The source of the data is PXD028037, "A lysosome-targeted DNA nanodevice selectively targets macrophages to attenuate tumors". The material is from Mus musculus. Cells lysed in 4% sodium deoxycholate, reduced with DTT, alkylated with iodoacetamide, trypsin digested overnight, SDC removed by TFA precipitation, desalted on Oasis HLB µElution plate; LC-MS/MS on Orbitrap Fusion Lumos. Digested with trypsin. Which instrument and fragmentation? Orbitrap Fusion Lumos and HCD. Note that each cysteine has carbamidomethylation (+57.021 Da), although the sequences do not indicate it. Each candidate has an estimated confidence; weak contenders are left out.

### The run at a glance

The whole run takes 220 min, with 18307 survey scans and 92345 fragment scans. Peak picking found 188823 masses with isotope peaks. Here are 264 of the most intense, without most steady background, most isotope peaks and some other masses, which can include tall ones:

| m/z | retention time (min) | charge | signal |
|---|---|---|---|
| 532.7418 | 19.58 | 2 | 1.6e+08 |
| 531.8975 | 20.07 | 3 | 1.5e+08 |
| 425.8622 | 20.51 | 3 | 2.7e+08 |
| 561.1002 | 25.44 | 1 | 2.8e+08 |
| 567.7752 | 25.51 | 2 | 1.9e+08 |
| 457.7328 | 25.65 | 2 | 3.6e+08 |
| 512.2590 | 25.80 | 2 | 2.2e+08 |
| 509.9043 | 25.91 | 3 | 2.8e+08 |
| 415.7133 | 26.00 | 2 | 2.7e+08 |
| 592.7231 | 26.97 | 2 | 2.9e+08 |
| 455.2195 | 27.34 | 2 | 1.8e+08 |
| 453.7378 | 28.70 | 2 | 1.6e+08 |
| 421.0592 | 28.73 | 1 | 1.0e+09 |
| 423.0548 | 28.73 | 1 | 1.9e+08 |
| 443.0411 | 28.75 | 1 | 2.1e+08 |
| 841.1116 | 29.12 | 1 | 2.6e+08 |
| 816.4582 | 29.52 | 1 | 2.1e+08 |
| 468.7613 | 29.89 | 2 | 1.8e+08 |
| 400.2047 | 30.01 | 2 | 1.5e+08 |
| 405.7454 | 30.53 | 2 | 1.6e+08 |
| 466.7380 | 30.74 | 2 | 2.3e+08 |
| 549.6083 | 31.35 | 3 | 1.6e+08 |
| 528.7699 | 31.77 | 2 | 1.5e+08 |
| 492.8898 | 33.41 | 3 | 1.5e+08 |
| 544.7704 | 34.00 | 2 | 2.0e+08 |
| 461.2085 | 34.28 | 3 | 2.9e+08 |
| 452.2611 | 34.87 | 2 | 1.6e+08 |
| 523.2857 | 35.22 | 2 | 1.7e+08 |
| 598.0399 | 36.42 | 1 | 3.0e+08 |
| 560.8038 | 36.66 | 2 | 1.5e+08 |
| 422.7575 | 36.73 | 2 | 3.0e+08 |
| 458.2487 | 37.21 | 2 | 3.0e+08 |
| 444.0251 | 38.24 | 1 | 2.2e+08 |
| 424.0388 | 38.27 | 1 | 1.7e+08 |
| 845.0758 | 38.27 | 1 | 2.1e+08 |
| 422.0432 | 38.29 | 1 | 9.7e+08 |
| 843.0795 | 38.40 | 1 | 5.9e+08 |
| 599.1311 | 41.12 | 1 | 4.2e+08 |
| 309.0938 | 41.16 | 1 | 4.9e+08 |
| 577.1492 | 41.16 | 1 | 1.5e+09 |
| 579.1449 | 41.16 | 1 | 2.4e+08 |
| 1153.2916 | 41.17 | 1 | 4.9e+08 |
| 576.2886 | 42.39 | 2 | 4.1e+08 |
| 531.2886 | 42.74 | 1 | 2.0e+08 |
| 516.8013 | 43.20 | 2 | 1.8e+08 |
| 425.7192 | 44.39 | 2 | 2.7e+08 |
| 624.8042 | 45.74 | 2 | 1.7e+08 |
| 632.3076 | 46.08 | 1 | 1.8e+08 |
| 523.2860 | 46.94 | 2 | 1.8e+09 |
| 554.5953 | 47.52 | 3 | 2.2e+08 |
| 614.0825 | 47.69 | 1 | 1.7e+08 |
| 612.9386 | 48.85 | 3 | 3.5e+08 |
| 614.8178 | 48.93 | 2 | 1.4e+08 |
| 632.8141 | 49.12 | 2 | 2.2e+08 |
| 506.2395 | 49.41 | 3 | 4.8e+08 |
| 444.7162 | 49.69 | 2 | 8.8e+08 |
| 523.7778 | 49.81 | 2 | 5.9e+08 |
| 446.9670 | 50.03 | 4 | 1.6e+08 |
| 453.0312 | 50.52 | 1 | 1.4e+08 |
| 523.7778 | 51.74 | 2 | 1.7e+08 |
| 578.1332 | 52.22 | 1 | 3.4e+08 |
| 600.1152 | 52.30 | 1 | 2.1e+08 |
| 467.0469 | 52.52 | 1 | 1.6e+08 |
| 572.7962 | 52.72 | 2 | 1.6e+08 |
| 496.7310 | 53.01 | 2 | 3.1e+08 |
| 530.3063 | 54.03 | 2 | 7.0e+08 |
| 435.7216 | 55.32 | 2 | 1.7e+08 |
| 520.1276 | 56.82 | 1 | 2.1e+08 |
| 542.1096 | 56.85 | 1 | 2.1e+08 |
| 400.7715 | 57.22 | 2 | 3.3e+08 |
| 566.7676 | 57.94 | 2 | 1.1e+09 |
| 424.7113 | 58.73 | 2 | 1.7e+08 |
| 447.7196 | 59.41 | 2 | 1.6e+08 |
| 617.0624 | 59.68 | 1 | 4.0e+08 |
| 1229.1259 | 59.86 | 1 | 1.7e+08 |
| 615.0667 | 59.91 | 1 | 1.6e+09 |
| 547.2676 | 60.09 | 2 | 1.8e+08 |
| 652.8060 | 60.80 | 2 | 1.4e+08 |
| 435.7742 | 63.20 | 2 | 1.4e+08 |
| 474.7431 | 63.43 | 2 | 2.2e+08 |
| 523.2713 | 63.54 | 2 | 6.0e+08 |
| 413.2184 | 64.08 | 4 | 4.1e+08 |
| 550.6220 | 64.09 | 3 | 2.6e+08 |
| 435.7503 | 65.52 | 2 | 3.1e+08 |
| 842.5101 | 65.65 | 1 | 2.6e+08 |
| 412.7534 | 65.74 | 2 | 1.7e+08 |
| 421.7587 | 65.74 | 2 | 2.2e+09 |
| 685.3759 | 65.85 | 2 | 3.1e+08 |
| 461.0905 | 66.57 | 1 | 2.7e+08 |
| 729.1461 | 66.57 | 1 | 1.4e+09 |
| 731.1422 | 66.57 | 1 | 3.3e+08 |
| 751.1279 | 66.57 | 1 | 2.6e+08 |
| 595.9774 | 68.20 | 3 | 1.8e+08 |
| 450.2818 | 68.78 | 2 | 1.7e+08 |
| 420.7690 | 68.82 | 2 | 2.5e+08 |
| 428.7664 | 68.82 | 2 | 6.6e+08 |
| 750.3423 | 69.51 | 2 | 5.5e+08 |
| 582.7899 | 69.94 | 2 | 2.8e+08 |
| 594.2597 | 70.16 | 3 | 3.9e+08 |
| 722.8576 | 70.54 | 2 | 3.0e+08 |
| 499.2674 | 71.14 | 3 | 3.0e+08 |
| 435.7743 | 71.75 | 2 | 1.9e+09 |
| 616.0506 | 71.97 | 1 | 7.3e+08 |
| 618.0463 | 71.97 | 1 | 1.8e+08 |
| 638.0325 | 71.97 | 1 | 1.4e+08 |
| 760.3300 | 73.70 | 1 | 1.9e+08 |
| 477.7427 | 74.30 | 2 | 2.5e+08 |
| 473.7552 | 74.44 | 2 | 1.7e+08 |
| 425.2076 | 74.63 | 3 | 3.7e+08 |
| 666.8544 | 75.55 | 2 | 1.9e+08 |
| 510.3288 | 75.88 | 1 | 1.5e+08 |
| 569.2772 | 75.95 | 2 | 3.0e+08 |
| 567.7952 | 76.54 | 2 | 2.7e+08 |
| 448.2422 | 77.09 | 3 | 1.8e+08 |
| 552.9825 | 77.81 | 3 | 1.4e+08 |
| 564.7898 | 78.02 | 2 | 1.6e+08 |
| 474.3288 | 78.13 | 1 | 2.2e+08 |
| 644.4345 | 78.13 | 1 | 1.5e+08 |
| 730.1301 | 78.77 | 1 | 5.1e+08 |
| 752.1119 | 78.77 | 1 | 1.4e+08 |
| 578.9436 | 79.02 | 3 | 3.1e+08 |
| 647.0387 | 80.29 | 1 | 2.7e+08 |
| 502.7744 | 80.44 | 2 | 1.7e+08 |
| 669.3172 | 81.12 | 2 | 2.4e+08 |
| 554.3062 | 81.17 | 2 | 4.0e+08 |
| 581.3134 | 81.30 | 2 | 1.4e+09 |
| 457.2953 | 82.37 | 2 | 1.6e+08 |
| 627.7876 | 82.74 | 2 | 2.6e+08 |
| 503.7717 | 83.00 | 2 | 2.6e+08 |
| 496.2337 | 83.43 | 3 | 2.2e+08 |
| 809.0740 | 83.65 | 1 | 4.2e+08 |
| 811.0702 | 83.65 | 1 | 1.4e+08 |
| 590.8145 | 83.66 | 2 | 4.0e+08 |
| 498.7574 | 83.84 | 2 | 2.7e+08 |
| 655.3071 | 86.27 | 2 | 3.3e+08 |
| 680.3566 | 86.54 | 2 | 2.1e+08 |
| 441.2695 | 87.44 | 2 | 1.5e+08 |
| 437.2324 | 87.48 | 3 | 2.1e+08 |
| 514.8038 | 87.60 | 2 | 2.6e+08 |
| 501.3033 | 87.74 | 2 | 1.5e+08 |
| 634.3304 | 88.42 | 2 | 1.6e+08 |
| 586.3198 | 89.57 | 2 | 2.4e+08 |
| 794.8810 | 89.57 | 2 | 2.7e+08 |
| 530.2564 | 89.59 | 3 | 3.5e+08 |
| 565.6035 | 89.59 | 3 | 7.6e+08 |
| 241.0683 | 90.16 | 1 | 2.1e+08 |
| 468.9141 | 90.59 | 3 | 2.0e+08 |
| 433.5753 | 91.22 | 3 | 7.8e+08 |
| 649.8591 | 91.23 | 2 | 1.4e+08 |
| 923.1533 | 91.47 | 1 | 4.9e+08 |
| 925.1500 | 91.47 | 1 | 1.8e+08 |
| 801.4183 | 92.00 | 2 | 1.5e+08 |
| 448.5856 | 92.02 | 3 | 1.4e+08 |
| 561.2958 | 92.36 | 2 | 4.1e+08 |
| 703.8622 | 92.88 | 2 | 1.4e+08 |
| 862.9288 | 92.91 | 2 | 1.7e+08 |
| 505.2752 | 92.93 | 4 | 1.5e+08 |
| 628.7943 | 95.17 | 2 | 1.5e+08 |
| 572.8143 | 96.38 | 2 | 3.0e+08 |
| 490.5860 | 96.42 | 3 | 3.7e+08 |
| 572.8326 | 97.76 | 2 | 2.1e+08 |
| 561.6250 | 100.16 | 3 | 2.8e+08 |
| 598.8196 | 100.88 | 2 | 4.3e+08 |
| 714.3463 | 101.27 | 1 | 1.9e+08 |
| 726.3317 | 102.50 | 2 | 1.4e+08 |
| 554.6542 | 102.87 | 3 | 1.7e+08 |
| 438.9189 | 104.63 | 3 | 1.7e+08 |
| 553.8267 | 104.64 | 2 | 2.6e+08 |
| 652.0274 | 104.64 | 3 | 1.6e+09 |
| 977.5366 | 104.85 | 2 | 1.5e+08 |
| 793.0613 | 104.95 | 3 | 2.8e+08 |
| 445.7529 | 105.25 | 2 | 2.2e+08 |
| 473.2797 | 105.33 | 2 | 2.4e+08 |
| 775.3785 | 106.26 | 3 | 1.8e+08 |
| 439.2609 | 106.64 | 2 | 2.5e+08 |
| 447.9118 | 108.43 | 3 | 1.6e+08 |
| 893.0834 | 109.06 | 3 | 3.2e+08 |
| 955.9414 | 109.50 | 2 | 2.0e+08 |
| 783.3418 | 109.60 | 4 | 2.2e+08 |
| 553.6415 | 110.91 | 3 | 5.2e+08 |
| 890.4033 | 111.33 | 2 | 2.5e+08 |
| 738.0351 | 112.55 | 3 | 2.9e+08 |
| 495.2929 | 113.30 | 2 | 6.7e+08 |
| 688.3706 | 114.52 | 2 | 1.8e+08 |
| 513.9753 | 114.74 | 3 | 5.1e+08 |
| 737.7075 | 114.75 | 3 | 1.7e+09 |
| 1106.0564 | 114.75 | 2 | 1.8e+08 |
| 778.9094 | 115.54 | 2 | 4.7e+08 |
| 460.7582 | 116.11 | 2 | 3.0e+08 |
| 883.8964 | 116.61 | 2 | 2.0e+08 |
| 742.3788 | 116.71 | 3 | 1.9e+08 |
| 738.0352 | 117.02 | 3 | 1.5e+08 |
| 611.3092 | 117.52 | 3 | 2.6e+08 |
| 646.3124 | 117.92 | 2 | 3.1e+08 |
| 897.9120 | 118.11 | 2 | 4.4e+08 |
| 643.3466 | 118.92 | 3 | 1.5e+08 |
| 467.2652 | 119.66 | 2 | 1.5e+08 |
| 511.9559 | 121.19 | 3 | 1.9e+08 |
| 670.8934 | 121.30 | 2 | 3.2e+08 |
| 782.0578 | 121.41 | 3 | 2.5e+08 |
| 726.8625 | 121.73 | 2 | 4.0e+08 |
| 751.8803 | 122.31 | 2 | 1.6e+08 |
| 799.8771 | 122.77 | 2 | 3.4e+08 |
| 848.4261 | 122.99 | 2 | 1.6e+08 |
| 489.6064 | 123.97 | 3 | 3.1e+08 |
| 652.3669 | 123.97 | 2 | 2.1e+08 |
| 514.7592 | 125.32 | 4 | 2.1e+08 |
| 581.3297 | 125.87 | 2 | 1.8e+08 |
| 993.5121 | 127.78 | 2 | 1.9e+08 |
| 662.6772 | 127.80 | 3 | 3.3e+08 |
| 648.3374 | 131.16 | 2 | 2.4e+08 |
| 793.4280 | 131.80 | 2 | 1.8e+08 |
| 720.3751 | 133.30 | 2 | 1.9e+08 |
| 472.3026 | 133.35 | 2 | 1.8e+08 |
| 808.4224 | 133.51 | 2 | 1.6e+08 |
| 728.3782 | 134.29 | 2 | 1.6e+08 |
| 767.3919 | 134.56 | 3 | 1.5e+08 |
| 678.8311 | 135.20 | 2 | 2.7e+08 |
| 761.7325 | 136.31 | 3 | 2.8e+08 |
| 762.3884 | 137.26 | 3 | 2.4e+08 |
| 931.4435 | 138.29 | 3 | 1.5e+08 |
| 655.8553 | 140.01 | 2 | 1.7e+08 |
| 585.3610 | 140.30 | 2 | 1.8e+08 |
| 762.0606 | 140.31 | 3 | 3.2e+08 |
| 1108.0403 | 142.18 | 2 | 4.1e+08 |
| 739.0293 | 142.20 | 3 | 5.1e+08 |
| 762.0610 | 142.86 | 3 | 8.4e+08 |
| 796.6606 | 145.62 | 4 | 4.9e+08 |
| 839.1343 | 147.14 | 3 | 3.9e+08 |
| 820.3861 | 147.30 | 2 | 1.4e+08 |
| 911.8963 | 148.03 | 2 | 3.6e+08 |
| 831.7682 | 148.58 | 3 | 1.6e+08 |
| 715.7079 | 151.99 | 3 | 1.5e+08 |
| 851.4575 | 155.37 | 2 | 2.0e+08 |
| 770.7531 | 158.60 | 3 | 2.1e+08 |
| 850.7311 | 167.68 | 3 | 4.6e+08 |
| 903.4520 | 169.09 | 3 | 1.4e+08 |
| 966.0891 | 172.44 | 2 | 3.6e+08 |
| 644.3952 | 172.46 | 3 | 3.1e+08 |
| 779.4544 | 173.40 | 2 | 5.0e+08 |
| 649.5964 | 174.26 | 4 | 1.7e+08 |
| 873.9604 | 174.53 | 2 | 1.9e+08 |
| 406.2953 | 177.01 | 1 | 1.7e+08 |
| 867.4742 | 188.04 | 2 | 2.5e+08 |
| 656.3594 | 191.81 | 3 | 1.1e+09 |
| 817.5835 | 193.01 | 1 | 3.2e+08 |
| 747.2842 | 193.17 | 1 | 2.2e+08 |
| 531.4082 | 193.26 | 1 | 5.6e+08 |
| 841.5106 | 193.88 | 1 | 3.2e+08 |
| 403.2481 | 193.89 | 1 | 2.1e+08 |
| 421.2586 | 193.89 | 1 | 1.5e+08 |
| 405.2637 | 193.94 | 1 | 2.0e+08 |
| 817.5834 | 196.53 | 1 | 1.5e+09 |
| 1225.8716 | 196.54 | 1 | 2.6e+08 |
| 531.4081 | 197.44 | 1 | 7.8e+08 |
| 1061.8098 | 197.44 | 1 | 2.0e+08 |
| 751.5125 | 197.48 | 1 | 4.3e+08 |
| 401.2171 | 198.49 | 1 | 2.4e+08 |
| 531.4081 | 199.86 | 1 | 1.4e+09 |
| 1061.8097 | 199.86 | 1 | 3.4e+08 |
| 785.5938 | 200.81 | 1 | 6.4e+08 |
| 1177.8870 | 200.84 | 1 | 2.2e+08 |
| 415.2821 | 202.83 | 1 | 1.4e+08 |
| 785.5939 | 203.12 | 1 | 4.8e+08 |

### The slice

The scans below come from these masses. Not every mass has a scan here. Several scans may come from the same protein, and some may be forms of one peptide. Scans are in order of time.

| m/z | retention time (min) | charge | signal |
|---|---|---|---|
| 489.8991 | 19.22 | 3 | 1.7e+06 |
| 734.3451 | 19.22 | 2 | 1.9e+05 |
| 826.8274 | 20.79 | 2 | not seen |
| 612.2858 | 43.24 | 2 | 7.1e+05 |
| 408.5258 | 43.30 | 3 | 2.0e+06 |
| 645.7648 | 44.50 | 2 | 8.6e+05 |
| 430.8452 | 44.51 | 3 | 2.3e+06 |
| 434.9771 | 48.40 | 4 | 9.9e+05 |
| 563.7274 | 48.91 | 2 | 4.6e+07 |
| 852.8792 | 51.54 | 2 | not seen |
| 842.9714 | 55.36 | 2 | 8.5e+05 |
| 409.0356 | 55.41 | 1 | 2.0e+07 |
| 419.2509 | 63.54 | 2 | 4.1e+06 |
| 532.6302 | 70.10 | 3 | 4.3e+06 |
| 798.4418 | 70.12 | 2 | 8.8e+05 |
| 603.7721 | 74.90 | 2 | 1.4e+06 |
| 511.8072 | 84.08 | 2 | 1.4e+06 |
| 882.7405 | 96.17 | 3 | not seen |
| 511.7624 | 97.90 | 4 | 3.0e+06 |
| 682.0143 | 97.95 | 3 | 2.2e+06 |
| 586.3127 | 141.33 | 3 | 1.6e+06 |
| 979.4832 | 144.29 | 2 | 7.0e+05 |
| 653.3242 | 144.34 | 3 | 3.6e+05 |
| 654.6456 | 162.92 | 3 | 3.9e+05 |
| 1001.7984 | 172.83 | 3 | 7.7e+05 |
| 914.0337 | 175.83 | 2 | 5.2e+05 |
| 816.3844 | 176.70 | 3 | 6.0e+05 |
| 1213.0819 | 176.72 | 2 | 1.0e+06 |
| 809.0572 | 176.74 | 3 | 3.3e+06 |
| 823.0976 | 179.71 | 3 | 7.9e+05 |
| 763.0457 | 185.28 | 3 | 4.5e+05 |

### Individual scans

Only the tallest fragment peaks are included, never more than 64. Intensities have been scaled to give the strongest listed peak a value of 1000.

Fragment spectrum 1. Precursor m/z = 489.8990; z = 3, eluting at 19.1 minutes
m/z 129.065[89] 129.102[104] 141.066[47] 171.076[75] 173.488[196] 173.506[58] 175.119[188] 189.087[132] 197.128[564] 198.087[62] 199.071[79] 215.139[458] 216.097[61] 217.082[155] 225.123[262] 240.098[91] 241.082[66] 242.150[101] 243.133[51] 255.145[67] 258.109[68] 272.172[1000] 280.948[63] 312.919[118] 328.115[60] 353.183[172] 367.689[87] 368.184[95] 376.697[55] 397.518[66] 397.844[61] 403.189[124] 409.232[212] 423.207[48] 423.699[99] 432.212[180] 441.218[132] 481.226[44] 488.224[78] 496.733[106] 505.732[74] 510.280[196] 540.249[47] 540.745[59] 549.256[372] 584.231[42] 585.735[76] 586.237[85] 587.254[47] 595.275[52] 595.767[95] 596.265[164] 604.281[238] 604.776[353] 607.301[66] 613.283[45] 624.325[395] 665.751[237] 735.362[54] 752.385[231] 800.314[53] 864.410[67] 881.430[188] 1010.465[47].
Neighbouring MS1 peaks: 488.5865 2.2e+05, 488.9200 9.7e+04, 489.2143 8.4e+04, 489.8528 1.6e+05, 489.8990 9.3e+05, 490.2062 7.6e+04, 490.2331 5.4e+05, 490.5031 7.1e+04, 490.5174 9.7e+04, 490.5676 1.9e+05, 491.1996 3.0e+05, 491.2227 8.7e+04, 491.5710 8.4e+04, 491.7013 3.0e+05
Identified fragments: y1 = 175.12, internal SE-28 = 189.09, internal QS-18 = 198.09, internal SE-18 = 199.07, a2 = 215.14, internal QS = 216.10, internal SE = 217.08, b2-18 = 225.12, internal EQ-18 = 240.10, internal LQ = 242.15, b2 = 243.13, y2-17 = 255.15, internal EQ = 258.11, y2 = 272.17, b3-18 = 353.18, y6-18(2+) = 367.69, y6-17(2+) = 368.18, y6(2+) = 376.70, y3 = 409.23, y7-18(2+) = 432.21, y7(2+) = 441.22, y8-18(2+) = 496.73, y8(2+) = 505.73, y4 = 510.28, y9-18(2+) = 540.25, y9-17(2+) = 540.75, y9(2+) = 549.26, y10-18(2+) = 604.28, y10-17(2+) = 604.78, y5-17 = 607.30, y10(2+) = 613.28, y5 = 624.33, y6-17 = 735.36, y6 = 752.39, y7-17 = 864.41, y7 = 881.43, y8 = 1010.47
Candidate: ELQSEEQNTHPR
How sure: confident, 99%
Other possibilities: nothing close
Protein: Tyrosine-protein kinase Fes/Fps (Fes, P16879)

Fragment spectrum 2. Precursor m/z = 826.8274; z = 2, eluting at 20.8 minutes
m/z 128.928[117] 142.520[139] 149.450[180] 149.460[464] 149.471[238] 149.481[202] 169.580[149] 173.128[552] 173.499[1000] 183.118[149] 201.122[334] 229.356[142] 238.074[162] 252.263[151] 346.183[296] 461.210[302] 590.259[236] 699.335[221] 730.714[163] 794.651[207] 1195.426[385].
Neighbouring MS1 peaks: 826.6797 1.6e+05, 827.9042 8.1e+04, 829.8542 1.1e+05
Identified fragments: a2 = 173.13, b2 = 201.12, y3 = 346.18, y4 = 461.21, y10 = 1195.43
Candidate: SIEQSCDQDEN[Deamidated]GNR
How sure: probable, 90%
Other possibilities: nothing close
Protein: Syntaxin-2 (Stx2, Q00262)

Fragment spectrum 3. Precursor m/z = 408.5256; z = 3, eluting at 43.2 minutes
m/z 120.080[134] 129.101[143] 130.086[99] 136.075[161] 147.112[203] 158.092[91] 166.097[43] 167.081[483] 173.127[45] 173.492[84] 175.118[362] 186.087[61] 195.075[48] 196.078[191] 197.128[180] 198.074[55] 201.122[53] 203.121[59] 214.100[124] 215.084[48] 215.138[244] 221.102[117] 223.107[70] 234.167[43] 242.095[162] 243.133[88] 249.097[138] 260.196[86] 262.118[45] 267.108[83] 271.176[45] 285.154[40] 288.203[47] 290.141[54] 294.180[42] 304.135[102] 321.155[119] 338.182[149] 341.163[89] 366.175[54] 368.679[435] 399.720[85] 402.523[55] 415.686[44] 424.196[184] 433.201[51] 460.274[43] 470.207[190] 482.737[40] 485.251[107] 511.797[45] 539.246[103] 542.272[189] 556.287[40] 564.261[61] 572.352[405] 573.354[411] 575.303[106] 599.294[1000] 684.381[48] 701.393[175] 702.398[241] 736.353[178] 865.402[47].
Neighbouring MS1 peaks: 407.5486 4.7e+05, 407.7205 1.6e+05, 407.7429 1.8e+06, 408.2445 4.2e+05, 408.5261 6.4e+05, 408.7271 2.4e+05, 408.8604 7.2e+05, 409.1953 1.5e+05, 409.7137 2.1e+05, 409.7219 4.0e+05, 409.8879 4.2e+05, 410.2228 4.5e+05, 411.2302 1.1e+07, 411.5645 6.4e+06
Identified fragments: immonium F = 120.08, immonium Y = 136.08, y1-17 = 158.09, y1 = 175.12, b2-18 = 242.10, y3(2+) = 243.13, internal EH-18 = 249.10, internal GGF = 262.12, internal EH = 267.11, b5-18(2+) = 304.14, y2-17 = 321.16, y2 = 338.18, b3-18 = 341.16, internal VEH = 366.18, y6(2+) = 368.68, precursor-18(3+) = 402.52, y7-18(2+) = 424.20, y7(2+) = 433.20, b4-18 = 470.21, y8(2+) = 482.74, y3 = 485.25, y9-18(2+) = 539.25, y4 = 542.27, y5 = 599.29, y6 = 736.35, y7 = 865.40
Candidate: QMVEHGGFYR
How sure: confident, 99%
Other possibilities: nothing close
Protein: Cytoplasmic dynein 1 heavy chain 1 (Dync1h1, Q9JHU4)

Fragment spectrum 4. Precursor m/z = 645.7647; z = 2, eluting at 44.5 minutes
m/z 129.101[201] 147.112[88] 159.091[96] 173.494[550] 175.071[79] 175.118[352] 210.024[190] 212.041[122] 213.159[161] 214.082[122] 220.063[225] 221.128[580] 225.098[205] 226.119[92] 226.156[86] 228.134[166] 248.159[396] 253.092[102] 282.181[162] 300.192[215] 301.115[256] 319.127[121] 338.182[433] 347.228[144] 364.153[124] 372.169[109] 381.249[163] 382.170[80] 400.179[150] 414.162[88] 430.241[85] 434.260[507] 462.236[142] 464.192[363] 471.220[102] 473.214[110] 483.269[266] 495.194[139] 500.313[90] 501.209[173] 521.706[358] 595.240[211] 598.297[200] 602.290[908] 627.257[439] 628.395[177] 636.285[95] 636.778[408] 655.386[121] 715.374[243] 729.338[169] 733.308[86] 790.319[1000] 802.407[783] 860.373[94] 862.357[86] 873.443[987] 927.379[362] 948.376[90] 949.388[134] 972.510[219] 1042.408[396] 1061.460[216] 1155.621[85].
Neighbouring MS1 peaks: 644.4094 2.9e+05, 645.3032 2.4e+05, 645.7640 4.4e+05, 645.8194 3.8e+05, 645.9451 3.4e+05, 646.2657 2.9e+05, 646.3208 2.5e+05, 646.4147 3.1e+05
Identified fragments: y1 = 175.12, a2 = 221.13, y2 = 338.18, b3 = 364.15, y6(2+) = 464.19, a4 = 473.21, b4 = 501.21, y7(2+) = 521.71, y8(2+) = 595.24, y4 = 627.26, y5 = 790.32, y6 = 927.38, y7 = 1042.41
Candidate: TFDHYCEYR
How sure: confident, 99%
Other possibilities: nothing close
Protein: Cytoplasmic dynein 1 heavy chain 1 (Dync1h1, Q9JHU4)
Looks chimeric with: SSGSVASLPQSDR (2+), giving b2 = 175.07, b4 = 319.13, y5 = 602.29, y6 = 715.37, y7 = 802.41, y8 = 873.44, y9 = 972.51

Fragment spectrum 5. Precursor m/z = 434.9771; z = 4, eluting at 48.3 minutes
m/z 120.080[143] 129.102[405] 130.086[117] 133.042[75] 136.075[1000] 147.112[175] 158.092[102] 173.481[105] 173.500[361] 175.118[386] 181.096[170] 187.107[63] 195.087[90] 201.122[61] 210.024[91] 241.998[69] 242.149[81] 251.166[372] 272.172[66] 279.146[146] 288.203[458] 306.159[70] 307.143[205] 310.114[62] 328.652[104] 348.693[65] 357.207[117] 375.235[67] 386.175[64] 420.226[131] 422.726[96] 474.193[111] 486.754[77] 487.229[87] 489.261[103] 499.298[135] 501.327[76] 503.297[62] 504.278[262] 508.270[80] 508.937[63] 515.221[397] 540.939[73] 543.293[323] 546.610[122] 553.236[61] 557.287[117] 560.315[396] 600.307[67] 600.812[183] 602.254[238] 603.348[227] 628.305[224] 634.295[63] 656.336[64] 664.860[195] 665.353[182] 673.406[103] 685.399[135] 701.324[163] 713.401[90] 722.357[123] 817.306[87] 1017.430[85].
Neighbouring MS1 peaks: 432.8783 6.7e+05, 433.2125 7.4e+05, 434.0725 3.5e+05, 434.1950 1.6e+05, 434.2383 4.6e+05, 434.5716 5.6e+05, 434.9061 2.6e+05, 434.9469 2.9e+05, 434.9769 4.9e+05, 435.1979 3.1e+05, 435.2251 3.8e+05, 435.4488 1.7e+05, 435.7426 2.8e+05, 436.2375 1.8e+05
Identified fragments: y1-17 = 158.09, y1 = 175.12, a2 = 187.11, y4(2+) = 251.17, internal DGH = 310.11, y6-17(2+) = 348.69, y6(2+) = 357.21, y7(2+) = 422.73, y8(2+) = 486.75, y12(3+) = 489.26, y4 = 501.33, y13(3+) = 508.27, y9(2+) = 543.29, y14(3+) = 546.61, y10(2+) = 600.81, b6-18 = 634.30, y11-17(2+) = 656.34, y11(2+) = 664.86, y6 = 713.40
Candidate: VDGHKDIQMPDGIRR
How sure: confident, 99%
Other possibilities: nothing close
Protein: Cytoplasmic dynein 1 heavy chain 1 (Dync1h1, Q9JHU4)

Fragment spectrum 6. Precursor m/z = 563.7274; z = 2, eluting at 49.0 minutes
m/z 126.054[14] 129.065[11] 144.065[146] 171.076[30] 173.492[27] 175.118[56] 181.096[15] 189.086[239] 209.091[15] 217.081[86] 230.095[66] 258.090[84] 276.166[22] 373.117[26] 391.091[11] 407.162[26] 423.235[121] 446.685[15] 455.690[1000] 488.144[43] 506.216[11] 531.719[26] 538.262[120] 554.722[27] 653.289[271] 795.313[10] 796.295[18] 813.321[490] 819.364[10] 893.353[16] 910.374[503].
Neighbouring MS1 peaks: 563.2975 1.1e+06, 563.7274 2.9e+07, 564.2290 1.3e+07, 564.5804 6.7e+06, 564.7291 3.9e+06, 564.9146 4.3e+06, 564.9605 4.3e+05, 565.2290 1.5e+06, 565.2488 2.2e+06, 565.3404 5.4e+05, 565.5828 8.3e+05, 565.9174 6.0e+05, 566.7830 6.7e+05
Identified fragments: a2 = 189.09, b2 = 217.08, y8-18(2+) = 446.69, y8(2+) = 455.69, y9(2+) = 506.22, precursor-18(2+) = 554.72, y8-17 = 893.35, y8 = 910.37
Candidate: DTESSGCWGK
How sure: possible, 50%
Other possibilities: another sequence or form (possible, 50%)
Protein: Catenin delta-2 (Ctnnd2, O35927), if the peptide is right

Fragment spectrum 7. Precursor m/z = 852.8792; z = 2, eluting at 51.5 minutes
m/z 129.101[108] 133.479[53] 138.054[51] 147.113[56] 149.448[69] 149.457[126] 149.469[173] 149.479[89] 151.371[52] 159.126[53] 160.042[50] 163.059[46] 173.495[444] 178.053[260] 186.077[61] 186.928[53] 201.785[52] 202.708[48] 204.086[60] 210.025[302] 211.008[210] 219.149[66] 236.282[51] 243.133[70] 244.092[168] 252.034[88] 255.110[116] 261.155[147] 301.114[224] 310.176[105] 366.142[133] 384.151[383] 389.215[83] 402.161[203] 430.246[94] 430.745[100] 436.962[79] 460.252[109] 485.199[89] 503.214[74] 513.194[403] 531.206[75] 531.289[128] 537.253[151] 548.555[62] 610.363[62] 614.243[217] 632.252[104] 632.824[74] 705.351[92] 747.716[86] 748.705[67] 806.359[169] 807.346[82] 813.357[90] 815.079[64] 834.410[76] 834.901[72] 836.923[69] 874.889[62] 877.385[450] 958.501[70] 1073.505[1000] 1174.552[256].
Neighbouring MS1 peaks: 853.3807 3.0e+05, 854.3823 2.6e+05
Identified fragments: y1-18 = 129.10, y1 = 147.11, b3 = 244.09, y3 = 261.16, b4 = 301.11, b5-18 = 384.15, y4 = 389.22, b5 = 402.16, y5 = 460.25, b6-18 = 513.19, b6 = 531.21, y6 = 531.29, y11(2+) = 537.25, b7-18 = 614.24, b7 = 632.25, y9 = 877.39, y11 = 1073.51, y12 = 1174.55
Candidate: [Acetyl]-SGGGTETPVACDAAQGGK
How sure: confident, 99%
Other possibilities: nothing close
Protein: Biogenesis of lysosome-related organelles complex 1 subunit 5 (Bloc1s5, Q8R015)

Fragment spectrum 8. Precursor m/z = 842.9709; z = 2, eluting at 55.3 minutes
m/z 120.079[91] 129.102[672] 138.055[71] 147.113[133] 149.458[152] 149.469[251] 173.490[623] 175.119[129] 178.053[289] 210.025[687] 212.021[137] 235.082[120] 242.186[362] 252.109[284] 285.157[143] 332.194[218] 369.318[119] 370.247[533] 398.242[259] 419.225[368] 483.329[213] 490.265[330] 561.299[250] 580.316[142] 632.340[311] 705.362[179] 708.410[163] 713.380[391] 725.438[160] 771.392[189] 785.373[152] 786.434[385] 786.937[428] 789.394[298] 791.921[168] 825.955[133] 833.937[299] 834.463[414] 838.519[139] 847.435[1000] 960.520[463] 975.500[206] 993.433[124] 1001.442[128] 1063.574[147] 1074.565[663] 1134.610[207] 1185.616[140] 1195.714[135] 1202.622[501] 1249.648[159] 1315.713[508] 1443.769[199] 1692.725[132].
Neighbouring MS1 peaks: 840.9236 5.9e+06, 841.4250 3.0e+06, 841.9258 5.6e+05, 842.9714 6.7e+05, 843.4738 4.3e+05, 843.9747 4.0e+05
Identified fragments: y1-18 = 129.10, y1 = 147.11, b2 = 242.19, y4 = 332.19, b3 = 370.25, y5 = 419.23, b4 = 483.33, y6 = 490.27, y7 = 561.30, y8 = 632.34, b6-17 = 708.41, y15-18(2+) = 713.38, b6 = 725.44, y16(2+) = 786.43, y16(2+) 13C = 786.94, precursor-17(2+) = 834.46, b7 = 838.52, y10 = 847.44, y11 = 960.52, y12 = 1074.57, y13-17 = 1185.62, y13 = 1202.62, y14 = 1315.71, y15 = 1443.77
Candidate: IKQLQNISQAAASGGAK
How sure: confident, 99%
Other possibilities: nothing close
Protein: Cytoplasmic dynein 1 heavy chain 1 (Dync1h1, Q9JHU4)

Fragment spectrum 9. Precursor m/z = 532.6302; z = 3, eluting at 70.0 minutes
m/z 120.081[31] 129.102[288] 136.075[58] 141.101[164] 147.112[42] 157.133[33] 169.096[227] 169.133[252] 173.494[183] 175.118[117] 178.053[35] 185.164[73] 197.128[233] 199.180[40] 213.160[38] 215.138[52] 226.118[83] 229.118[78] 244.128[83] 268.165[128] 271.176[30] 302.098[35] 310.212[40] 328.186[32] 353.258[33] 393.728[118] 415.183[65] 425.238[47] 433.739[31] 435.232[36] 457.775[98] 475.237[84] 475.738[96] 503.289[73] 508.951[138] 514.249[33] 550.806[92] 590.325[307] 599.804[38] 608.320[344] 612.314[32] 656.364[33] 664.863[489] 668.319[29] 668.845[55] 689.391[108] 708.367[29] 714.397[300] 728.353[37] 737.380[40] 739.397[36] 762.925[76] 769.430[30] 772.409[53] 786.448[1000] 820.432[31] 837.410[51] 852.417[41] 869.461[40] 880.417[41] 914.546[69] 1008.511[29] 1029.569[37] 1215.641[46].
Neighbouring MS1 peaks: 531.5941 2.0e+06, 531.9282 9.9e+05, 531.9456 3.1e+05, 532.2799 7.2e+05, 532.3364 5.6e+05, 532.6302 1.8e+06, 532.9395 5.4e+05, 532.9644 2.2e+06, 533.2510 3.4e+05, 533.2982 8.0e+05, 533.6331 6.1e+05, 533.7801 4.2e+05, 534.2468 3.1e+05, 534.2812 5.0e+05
Identified fragments: a2 = 141.10, b2 = 169.10, internal PV-28 = 169.13, y1 = 175.12, internal VI-28 = 185.16, internal PV = 197.13, internal VI = 213.16, internal ID = 229.12, internal DK = 244.13, b3 = 268.17, y2-17 = 271.18, internal DAD = 302.10, internal PVI = 310.21, internal VID = 328.19, y7(2+) = 393.73, internal IDAD = 415.18, internal PVID = 425.24, y8(2+) = 457.78, y4 = 503.29, y14(3+) = 508.95, y10(2+) = 550.81, y5 = 590.33, y11-17(2+) = 599.80, y11(2+) = 608.32, y12(2+) = 664.86, y6 = 689.39, y13(2+) = 714.40, y14(2+) = 762.93, y7-17 = 769.43, y7 = 786.45, y8 = 914.55, y9 = 1029.57, y11 = 1215.64
Candidate: APVIDADKPVSSQLR
How sure: confident, 99%
Other possibilities: nothing close
Protein: Cytoplasmic dynein 1 heavy chain 1 (Dync1h1, Q9JHU4)

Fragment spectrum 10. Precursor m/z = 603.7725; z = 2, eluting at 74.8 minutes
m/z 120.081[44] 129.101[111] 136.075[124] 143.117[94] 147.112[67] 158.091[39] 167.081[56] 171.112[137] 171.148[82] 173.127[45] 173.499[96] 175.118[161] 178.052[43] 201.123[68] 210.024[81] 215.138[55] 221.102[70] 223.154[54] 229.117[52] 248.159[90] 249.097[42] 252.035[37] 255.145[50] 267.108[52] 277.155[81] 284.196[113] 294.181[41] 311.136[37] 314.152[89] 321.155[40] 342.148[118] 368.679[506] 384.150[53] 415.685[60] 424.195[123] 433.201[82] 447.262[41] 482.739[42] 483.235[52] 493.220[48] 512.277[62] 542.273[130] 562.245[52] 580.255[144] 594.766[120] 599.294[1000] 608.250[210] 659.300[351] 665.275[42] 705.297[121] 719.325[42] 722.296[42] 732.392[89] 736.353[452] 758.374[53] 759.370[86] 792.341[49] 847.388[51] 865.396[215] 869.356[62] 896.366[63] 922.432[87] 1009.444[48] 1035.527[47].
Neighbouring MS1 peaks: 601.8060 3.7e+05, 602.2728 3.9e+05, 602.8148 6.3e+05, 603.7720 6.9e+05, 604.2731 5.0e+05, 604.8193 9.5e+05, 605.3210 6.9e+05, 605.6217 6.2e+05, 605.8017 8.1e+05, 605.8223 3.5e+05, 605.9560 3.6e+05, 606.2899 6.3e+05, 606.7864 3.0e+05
Against scan 3, this peptide measures about 17.02 Da lighter. Recurring here: scan 3's y1, y4, y5, y6, y6(2+), y7, y7(2+) and y8(2+).
Identified fragments: immonium F = 120.08, immonium Y = 136.08, y1-17 = 158.09, y1 = 175.12, internal VE-28 = 201.12, internal VE = 229.12, internal EH-18 = 249.10, internal EH = 267.11, a3 = 314.15, y2-17 = 321.16, b3 = 342.15, y6(2+) = 368.68, y7-18(2+) = 424.20, y7(2+) = 433.20, y8(2+) = 482.74, y4 = 542.27, a5 = 580.26, precursor-18(2+) = 594.77, y5 = 599.29, b5 = 608.25, b6 = 665.28, y6-17 = 719.33, b7 = 722.30, y6 = 736.35, y7-18 = 847.39, y7 = 865.40, b8 = 869.36
Candidate: [Gln->pyro-Glu]-QMVEHGGFYR
How sure: confident, 99%
Other possibilities: nothing close
Protein: Cytoplasmic dynein 1 heavy chain 1 (Dync1h1, Q9JHU4)
Looks chimeric with: AVLYVPGNDEK (2+), giving y1 = 147.11, b2 = 171.11, b3 = 284.20, b4 = 447.26, y5 = 562.25, y6 = 659.30, y7 = 758.37

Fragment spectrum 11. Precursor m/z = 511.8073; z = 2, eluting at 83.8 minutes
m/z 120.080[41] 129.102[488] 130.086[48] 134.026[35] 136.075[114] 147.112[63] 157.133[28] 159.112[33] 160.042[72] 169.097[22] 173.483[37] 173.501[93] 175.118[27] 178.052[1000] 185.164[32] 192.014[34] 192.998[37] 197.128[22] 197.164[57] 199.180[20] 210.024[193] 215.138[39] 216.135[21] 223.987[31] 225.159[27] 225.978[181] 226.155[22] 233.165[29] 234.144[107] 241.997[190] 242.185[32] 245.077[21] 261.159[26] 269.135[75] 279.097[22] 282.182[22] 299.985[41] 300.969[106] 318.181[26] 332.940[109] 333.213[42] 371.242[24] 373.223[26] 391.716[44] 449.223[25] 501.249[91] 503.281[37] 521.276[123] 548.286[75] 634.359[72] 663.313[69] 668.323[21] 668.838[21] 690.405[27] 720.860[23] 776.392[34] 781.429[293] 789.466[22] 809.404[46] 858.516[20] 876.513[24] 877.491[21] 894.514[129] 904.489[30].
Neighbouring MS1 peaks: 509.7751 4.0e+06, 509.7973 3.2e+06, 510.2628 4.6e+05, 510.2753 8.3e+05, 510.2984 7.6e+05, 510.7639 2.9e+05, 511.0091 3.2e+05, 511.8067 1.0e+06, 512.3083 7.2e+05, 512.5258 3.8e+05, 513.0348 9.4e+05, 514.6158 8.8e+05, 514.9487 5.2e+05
Identified fragments: immonium F = 120.08, y1-18 = 129.10, y1-17 = 130.09, y1 = 147.11, y2-18 = 216.14, b2-17 = 225.16, y2 = 234.14, b2 = 242.19, internal FIG = 318.18, y3 = 333.21, b3-18 = 371.24, internal FIGM = 449.22, y5 = 521.28, y6 = 634.36, b6 = 690.41, y7 = 781.43, b7 = 789.47, b8 = 876.51, y8-17 = 877.49, y8 = 894.51
Candidate: KLFIGMVSK
How sure: confident, 99%
Other possibilities: nothing close
Protein: CUGBP Elav-like family member 2 (Celf2, Q9Z0H4)

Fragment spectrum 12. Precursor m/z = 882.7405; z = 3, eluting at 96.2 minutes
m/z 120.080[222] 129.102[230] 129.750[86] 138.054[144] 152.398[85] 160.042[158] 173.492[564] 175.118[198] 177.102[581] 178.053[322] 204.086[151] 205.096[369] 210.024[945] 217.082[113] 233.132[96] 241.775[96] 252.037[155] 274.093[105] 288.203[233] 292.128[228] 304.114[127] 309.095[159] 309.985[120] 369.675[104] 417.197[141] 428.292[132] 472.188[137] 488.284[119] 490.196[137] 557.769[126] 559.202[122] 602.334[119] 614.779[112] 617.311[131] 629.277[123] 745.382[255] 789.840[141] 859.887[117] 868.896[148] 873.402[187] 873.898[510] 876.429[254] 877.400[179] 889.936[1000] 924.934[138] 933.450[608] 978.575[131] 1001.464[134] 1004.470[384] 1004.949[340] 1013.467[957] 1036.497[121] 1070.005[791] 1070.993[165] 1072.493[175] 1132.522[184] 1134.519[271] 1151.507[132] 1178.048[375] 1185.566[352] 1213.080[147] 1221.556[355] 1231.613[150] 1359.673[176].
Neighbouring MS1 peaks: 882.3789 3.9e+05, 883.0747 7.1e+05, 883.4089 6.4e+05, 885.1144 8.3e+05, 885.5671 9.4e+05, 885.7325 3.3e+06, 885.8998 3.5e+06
Identified fragments: immonium F = 120.08, y1 = 175.12, a2 = 177.10, b2 = 205.10, internal SE = 217.08, y2 = 288.20, b3 = 292.13, internal SSE = 304.11, internal SSEL = 417.20, y4 = 488.28, b5-18 = 490.20, y9-18(2+) = 557.77, y6 = 745.38, y7 = 876.43, b17-17(2+) = 877.40, y16(2+) = 889.94, y17-17(2+) = 924.93, y17(2+) = 933.45, y8 = 1004.47, y18-17(2+) = 1004.95, y18(2+) = 1013.47, y19(2+) = 1070.01, y9 = 1132.52, y20(2+) = 1134.52, y21(2+) = 1178.05, y22(2+) = 1221.56, y10 = 1231.61, y12 = 1359.67
Candidate: GFSSELCSPQGHGAVQQMQEAELR
How sure: confident, 99%
Other possibilities: nothing close
Protein: Tyrosine-protein kinase Fes/Fps (Fes, P16879)

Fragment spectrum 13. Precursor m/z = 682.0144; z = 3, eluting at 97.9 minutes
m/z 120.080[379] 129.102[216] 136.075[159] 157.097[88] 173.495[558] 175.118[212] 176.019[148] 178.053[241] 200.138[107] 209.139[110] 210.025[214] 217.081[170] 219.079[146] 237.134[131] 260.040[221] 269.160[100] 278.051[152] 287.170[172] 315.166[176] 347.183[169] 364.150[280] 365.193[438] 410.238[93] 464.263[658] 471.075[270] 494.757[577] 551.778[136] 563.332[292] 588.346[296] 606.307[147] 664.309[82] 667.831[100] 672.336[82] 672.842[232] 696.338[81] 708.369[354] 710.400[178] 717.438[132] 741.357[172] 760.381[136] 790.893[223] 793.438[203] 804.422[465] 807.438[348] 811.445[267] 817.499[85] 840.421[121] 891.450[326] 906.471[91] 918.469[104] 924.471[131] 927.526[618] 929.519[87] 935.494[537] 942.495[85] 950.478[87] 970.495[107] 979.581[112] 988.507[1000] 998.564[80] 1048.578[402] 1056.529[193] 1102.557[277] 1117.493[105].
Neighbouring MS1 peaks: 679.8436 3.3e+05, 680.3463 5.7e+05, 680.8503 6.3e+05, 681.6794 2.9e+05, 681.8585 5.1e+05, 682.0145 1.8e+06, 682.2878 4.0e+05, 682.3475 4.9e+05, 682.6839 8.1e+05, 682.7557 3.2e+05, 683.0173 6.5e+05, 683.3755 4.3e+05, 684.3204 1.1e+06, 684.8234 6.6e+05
Identified fragments: immonium F = 120.08, y1 = 175.12, a2 = 200.14, internal HV-28 = 209.14, internal SE = 217.08, internal HV = 237.13, b3-18 = 347.18, b3 = 365.19, b4 = 464.26, y9(2+) = 494.76, y10(2+) = 551.78, b5 = 563.33, y5 = 588.35, y16(3+) = 606.31, y12(2+) = 667.83, b6 = 710.40, y13(2+) = 741.36, y14(2+) = 790.89, b7-18 = 793.44, y7 = 804.42, b7 = 811.45, y15(2+) = 840.42, y8 = 891.45, b8-18 = 924.47, b8 = 942.50, y9-18 = 970.50, y9 = 988.51, b9 = 1056.53, y10 = 1102.56
Candidate: NLHVVFTMNPSSEGLKDR
How sure: confident, 99%
Other possibilities: nothing close
Protein: Cytoplasmic dynein 1 heavy chain 1 (Dync1h1, Q9JHU4)

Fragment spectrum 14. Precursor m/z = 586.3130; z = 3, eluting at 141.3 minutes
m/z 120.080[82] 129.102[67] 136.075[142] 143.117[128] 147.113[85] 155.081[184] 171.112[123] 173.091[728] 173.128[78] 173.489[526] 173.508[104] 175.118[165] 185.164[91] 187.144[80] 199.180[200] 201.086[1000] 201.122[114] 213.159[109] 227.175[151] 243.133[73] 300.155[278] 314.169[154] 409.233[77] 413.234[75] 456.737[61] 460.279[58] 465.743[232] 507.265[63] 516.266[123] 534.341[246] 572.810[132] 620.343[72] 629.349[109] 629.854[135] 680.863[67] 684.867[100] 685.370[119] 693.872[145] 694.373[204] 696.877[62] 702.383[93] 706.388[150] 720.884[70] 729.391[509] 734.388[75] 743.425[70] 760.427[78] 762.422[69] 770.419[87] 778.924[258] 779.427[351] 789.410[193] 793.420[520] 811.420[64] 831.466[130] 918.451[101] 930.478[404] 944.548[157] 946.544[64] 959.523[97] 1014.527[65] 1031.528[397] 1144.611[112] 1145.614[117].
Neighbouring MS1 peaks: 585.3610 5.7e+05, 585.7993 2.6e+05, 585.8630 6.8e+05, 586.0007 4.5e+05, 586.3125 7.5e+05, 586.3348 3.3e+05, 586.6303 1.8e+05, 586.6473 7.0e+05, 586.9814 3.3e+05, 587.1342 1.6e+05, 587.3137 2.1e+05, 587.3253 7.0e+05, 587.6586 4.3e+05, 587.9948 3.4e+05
Identified fragments: immonium F = 120.08, internal VA-28 = 143.12, internal VA = 171.11, a2 = 173.09, y1 = 175.12, internal LV-28 = 185.16, internal LL-28 = 199.18, b2 = 201.09, internal LV = 213.16, internal LL = 227.18, internal EL = 243.13, b3 = 300.16, internal AEL = 314.17, y8-18(2+) = 456.74, y8(2+) = 465.74, y9-18(2+) = 507.27, y9(2+) = 516.27, y4 = 534.34, y10(2+) = 572.81, y11-18(2+) = 620.34, y11(2+) = 629.35, y11(2+) 13C = 629.85, y12-18(2+) = 684.87, y12-18(2+) 13C = 685.37, y12(2+) = 693.87, y12(2+) 13C = 694.37, y6 = 706.39, y13-17(2+) = 720.88, y13(2+) = 729.39, y14(2+) = 778.92, y14(2+) 13C = 779.43, y7 = 793.42, y8 = 930.48, y9 = 1031.53, y10 = 1144.61, y10 13C = 1145.61
Candidate: AEVAELLTHSGDFLVR
How sure: confident, 99%
Other possibilities: nothing close
Protein: Tyrosine-protein kinase Fes/Fps (Fes, P16879)

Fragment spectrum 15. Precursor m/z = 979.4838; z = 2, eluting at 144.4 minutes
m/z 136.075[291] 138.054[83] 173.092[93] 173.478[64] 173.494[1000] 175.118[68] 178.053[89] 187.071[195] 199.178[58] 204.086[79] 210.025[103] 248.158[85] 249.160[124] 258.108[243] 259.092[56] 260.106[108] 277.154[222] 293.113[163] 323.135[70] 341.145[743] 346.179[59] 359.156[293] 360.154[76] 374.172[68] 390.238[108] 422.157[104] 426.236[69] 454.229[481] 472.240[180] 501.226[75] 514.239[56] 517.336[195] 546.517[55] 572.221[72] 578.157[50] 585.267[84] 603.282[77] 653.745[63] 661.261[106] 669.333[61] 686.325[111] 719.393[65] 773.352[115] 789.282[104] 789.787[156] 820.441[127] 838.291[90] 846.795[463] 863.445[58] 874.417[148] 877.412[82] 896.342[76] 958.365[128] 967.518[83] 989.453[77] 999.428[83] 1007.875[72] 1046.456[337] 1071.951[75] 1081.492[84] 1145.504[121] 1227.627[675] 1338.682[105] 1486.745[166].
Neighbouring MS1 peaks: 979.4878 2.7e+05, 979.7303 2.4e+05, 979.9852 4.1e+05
Identified fragments: immonium Y = 136.08, internal AT = 173.09, b2 = 187.07, y2 = 248.16, b3 = 258.11, internal MQ = 260.11, b4-18 = 341.15, internal TIM = 346.18, b4 = 359.16, b5-18 = 454.23, b5 = 472.24, y5 = 517.34, b6-18 = 585.27, b6 = 603.28, y12-18(2+) = 669.33, y7 = 719.39, y8 = 820.44, y9 = 967.52, y11 = 1227.63
Candidate: DAATIMQPYFTSN[Deamidated]GLVTK
How sure: confident, 98%
Other possibilities: nothing close
Protein: Cytoplasmic dynein 1 heavy chain 1 (Dync1h1, Q9JHU4)

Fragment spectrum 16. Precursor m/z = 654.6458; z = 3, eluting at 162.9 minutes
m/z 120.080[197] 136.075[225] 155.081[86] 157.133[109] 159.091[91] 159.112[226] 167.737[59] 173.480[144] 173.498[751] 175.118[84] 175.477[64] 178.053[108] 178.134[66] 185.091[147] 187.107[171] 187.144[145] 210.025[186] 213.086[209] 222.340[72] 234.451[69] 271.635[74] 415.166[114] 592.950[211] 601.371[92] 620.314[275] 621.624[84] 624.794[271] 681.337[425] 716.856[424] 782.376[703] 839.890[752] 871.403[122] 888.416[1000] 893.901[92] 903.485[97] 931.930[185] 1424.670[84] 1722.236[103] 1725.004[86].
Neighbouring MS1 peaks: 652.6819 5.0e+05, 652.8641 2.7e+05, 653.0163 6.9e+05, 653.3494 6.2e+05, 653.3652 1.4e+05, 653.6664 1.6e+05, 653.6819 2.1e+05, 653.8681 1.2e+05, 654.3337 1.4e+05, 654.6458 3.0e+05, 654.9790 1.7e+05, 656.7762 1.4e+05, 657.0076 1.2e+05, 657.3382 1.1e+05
Identified fragments: no assignments
Candidate: unidentified

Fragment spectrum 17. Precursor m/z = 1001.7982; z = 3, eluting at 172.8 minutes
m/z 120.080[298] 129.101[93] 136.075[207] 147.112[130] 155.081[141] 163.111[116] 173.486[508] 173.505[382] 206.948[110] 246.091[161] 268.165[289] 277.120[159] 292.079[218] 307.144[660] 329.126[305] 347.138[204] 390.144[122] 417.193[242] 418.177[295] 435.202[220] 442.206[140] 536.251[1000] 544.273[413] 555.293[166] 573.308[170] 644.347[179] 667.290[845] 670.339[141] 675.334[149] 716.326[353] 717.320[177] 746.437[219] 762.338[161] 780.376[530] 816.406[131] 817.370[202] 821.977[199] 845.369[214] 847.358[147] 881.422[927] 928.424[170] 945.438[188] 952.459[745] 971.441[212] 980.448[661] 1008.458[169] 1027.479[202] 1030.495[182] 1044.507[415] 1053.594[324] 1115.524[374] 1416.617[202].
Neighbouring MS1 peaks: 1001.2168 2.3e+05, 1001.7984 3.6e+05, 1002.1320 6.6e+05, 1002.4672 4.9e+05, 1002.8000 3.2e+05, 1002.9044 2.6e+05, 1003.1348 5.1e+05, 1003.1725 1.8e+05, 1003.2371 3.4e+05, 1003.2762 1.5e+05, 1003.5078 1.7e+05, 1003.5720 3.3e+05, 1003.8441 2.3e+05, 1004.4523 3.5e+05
Identified fragments: immonium F = 120.08, y1-18 = 129.10, immonium Y = 136.08, y1 = 147.11, internal PG = 155.08, b2 = 246.09, internal PGL = 268.17, internal FE = 277.12, y2 = 307.14, b3-18 = 329.13, b3 = 347.14, internal TQC = 390.14, y3-18 = 417.19, y3-17 = 418.18, y3 = 435.20, y4 = 536.25, b5-18 = 555.29, b5 = 573.31, b6 = 644.35, y5 = 667.29, y6 = 780.38, y7 = 881.42, b9 = 945.44, y8 = 952.46, y17-18(2+) = 971.44, y17(2+) = 980.45, b10-17 = 1027.48, b10 = 1044.51, y9 = 1115.52, y12 = 1416.62
Candidate: MNTLLAN[Deamidated]GEVPGLFEGDEYATLMTQCK
How sure: probable, 95%
Other possibilities: nothing close
Protein: Cytoplasmic dynein 1 heavy chain 1 (Dync1h1, Q9JHU4)

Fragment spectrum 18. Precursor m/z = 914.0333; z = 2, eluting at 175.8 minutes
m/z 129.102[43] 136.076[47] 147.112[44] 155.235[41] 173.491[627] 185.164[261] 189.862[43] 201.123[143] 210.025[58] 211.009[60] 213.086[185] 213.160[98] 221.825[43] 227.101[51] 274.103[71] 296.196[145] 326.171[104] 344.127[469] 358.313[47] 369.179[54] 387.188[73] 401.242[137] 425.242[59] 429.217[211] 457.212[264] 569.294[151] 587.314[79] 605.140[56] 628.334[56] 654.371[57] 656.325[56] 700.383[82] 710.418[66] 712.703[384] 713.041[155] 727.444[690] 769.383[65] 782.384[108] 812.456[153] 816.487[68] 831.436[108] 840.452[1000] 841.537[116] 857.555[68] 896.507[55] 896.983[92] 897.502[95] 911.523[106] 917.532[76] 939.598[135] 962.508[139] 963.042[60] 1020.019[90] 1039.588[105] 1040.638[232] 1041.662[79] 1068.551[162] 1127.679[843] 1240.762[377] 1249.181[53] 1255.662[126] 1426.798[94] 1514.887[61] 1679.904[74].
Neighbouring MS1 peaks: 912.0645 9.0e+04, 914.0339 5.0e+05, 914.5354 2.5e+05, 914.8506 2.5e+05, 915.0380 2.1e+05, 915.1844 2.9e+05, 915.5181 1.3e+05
Identified fragments: b2 = 201.12, internal SN[Deamidated]A = 274.10, b3-18 = 296.20, internal LSN[Deamidated]A = 387.19, b4 = 401.24, b6-18 = 569.29, b6 = 587.31, b7 = 700.38, y6-17 = 710.42, y6 = 727.44, y8 = 939.60, y9 = 1040.64, y10 = 1127.68, y11 = 1240.76, y13 = 1426.80
Candidate: LSLSN[Deamidated]AISTVLPLTQLR
How sure: probable, 90%
Other possibilities: nothing close
Protein: Cytoplasmic dynein 1 heavy chain 1 (Dync1h1, Q9JHU4)

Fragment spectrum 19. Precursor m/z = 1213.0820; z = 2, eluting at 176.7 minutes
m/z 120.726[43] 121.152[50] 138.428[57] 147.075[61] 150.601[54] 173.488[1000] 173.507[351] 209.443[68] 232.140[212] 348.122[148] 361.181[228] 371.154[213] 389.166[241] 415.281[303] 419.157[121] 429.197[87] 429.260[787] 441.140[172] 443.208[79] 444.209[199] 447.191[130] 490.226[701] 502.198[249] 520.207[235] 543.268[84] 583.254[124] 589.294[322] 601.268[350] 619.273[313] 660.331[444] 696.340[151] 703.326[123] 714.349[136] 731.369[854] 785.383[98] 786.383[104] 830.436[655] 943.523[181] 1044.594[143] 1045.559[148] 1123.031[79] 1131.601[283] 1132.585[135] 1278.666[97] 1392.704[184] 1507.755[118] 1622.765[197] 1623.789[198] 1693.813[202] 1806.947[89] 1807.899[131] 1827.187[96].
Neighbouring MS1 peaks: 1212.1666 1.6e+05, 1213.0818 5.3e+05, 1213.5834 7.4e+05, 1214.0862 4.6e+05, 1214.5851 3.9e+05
Identified fragments: y2 = 232.14, internal SEM = 348.12, y3 = 361.18, b4-18 = 371.15, b4 = 389.17, internal ASEM = 419.16, internal AVEE = 429.20, internal SEMV = 447.19, y4 = 490.23, b5-18 = 502.20, b5 = 520.21, y5 = 589.29, b6-18 = 601.27, b6 = 619.27, y6 = 660.33, b7-18 = 714.35, y7 = 731.37, b8-18 = 785.38, y8 = 830.44, y9 = 943.52, y11 = 1131.60, y12 = 1278.67, y13 = 1392.70, y15 = 1622.77, y16 = 1693.81
Candidate: TASEMVLADDNFSTIVAAVEEGR
How sure: confident, 99%
Other possibilities: nothing close
Protein: Sarcoplasmic/endoplasmic reticulum calcium ATPase 2 (Atp2a2, O55143) (or a close relative)

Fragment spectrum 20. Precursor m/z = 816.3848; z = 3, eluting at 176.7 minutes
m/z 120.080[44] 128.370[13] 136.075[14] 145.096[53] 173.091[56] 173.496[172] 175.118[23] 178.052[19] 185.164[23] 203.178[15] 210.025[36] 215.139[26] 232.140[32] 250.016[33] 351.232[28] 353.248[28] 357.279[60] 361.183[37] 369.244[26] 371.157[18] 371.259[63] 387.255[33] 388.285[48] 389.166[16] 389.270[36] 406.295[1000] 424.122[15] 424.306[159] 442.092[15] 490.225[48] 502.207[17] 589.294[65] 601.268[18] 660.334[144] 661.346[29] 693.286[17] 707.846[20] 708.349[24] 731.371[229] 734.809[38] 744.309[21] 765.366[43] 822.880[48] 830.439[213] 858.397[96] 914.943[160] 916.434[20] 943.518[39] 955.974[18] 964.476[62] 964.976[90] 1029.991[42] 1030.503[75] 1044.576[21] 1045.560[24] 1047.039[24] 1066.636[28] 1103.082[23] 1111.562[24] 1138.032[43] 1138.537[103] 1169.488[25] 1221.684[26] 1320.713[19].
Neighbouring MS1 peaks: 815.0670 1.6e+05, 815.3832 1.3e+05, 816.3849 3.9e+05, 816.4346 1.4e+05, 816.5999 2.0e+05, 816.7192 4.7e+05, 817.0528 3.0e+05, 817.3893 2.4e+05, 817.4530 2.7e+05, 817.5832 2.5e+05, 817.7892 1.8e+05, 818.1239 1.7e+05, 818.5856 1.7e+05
Compared with scan 19, this peptide measures about 21.98 Da heavier. Shared peaks include that scan's y2, y3, y4, y5, y6, y7, y8 and y9.
Identified fragments: immonium F = 120.08, a2 = 145.10, b2 = 173.09, y1 = 175.12, y2 = 232.14, y3 = 361.18, b4-18 = 371.16, b4 = 389.17, y4 = 490.23, y5 = 589.29, b6-18 = 601.27, y6 = 660.33, y7 = 731.37, y14(2+) = 765.37, y15(2+) = 822.88, y8 = 830.44, y16(2+) = 858.40, y17(2+) = 914.94, y9 = 943.52, y18-17(2+) = 955.97, y18(2+) = 964.48, y18(2+) 13C = 964.98, y19(2+) = 1029.99, y10 = 1044.58, y21(2+) = 1138.03, y21(2+) 13C = 1138.54, b11 = 1169.49
Candidate: TASEMVLADDNFSTIVAAVEEGR with a sodium ion in place of a proton (+21.982 Da); the site is not settled
How sure: probable, 90%
Other possibilities: nothing close
Protein: Sarcoplasmic/endoplasmic reticulum calcium ATPase 2 (Atp2a2, O55143) (or a close relative)

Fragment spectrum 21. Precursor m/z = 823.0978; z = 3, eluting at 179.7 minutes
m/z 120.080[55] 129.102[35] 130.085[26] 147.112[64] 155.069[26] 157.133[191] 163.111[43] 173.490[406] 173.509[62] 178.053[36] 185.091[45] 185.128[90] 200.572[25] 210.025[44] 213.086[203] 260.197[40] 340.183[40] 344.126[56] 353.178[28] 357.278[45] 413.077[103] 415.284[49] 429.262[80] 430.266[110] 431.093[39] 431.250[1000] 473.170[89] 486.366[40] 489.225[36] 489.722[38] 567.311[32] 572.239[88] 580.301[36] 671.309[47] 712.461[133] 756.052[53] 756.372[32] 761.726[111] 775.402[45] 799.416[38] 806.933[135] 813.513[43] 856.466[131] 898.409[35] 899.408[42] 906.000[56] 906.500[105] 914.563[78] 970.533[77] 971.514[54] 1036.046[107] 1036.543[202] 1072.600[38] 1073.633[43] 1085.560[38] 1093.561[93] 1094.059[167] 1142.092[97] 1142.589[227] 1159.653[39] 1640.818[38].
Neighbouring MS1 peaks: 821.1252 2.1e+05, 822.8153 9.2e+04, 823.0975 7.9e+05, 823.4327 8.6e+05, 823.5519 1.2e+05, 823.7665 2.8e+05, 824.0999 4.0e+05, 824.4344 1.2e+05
Identified fragments: no assignments
Candidate: none found

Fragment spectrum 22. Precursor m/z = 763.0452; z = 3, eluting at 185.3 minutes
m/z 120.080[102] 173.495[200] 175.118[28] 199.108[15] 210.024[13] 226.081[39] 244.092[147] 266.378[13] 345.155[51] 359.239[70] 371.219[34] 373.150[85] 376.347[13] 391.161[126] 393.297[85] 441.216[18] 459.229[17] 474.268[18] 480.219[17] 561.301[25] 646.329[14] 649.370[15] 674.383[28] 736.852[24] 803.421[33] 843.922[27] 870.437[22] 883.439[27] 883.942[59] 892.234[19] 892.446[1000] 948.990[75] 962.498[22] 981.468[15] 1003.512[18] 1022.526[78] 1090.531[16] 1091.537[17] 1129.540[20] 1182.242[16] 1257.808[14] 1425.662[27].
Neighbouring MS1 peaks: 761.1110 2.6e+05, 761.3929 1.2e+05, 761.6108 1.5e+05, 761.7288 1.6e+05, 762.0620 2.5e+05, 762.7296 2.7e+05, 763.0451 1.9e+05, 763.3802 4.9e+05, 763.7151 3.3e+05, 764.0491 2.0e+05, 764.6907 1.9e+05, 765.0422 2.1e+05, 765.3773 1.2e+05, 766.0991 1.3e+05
Identified fragments: no assignments
Candidate: unidentified

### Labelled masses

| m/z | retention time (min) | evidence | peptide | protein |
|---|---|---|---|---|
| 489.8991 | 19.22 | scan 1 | ELQSEEQNTHPR | Fes |
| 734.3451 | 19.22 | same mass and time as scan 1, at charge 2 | ELQSEEQNTHPR | Fes |
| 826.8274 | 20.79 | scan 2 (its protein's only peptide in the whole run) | SIEQSCDQDEN[Deamidated]GNR | Stx2 (rests on one peptide) |
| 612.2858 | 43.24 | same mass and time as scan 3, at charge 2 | QMVEHGGFYR | Dync1h1 |
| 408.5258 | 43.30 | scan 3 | QMVEHGGFYR | Dync1h1 |
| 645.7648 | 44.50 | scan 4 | TFDHYCEYR | Dync1h1 |
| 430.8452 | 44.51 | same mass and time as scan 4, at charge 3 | TFDHYCEYR | Dync1h1 |
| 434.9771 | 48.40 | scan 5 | VDGHKDIQMPDGIRR | Dync1h1 |
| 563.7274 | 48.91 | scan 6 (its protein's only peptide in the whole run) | DTESSGCWGK (uncertain) | Ctnnd2, if the peptide is right (rests on one peptide) |
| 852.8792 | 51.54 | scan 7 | [Acetyl]-SGGGTETPVACDAAQGGK | Bloc1s5 |
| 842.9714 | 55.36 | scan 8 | IKQLQNISQAAASGGAK | Dync1h1 |
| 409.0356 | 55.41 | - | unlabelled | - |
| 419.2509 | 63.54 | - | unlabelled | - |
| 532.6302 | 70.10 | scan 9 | APVIDADKPVSSQLR | Dync1h1 |
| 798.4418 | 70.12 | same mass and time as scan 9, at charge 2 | APVIDADKPVSSQLR | Dync1h1 |
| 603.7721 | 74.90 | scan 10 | [Gln->pyro-Glu]-QMVEHGGFYR | Dync1h1 |
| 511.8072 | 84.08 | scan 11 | KLFIGMVSK | Celf2 |
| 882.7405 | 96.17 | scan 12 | GFSSELCSPQGHGAVQQMQEAELR | Fes |
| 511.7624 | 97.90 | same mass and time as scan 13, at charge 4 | NLHVVFTMNPSSEGLKDR | Dync1h1 |
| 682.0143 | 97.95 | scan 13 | NLHVVFTMNPSSEGLKDR | Dync1h1 |
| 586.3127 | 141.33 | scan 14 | AEVAELLTHSGDFLVR | Fes |
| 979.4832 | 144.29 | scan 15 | DAATIMQPYFTSN[Deamidated]GLVTK | Dync1h1 |
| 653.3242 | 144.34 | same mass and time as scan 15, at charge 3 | DAATIMQPYFTSN[Deamidated]GLVTK | Dync1h1 |
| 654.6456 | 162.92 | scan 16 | unlabelled | - |
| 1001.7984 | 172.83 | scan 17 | MNTLLAN[Deamidated]GEVPGLFEGDEYATLMTQCK | Dync1h1 |
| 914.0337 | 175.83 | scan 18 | LSLSN[Deamidated]AISTVLPLTQLR | Dync1h1 |
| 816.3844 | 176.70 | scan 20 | TASEMVLADDNFSTIVAAVEEGR with a sodium ion in place of a proton (+21.982 Da); the site is not settled | Atp2a2 (or a close relative) |
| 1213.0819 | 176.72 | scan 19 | TASEMVLADDNFSTIVAAVEEGR | Atp2a2 (or a close relative) |
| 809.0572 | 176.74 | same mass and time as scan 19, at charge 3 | TASEMVLADDNFSTIVAAVEEGR | Atp2a2 (or a close relative) |
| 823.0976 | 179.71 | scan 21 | unlabelled | - |
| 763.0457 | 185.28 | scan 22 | unlabelled | - |

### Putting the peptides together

- Scans 1, 12 and 14: 3 peptides of Tyrosine-protein kinase Fes/Fps (Fes, P16879). These scans cover residues 2-25, 337-348 and 468-483 of its 822 residues.
- Scans 3, 4, 5, 8, 9, 10, 13, 15, 17 and 18: 9 peptides of Cytoplasmic dynein 1 heavy chain 1 (Dync1h1, Q9JHU4). These scans cover residues 120-134, 2416-2433, 2632-2640, 2683-2692, 3006-3032, 3059-3076, 4286-4300, 4484-4500 and 4573-4589 of its 4644 residues.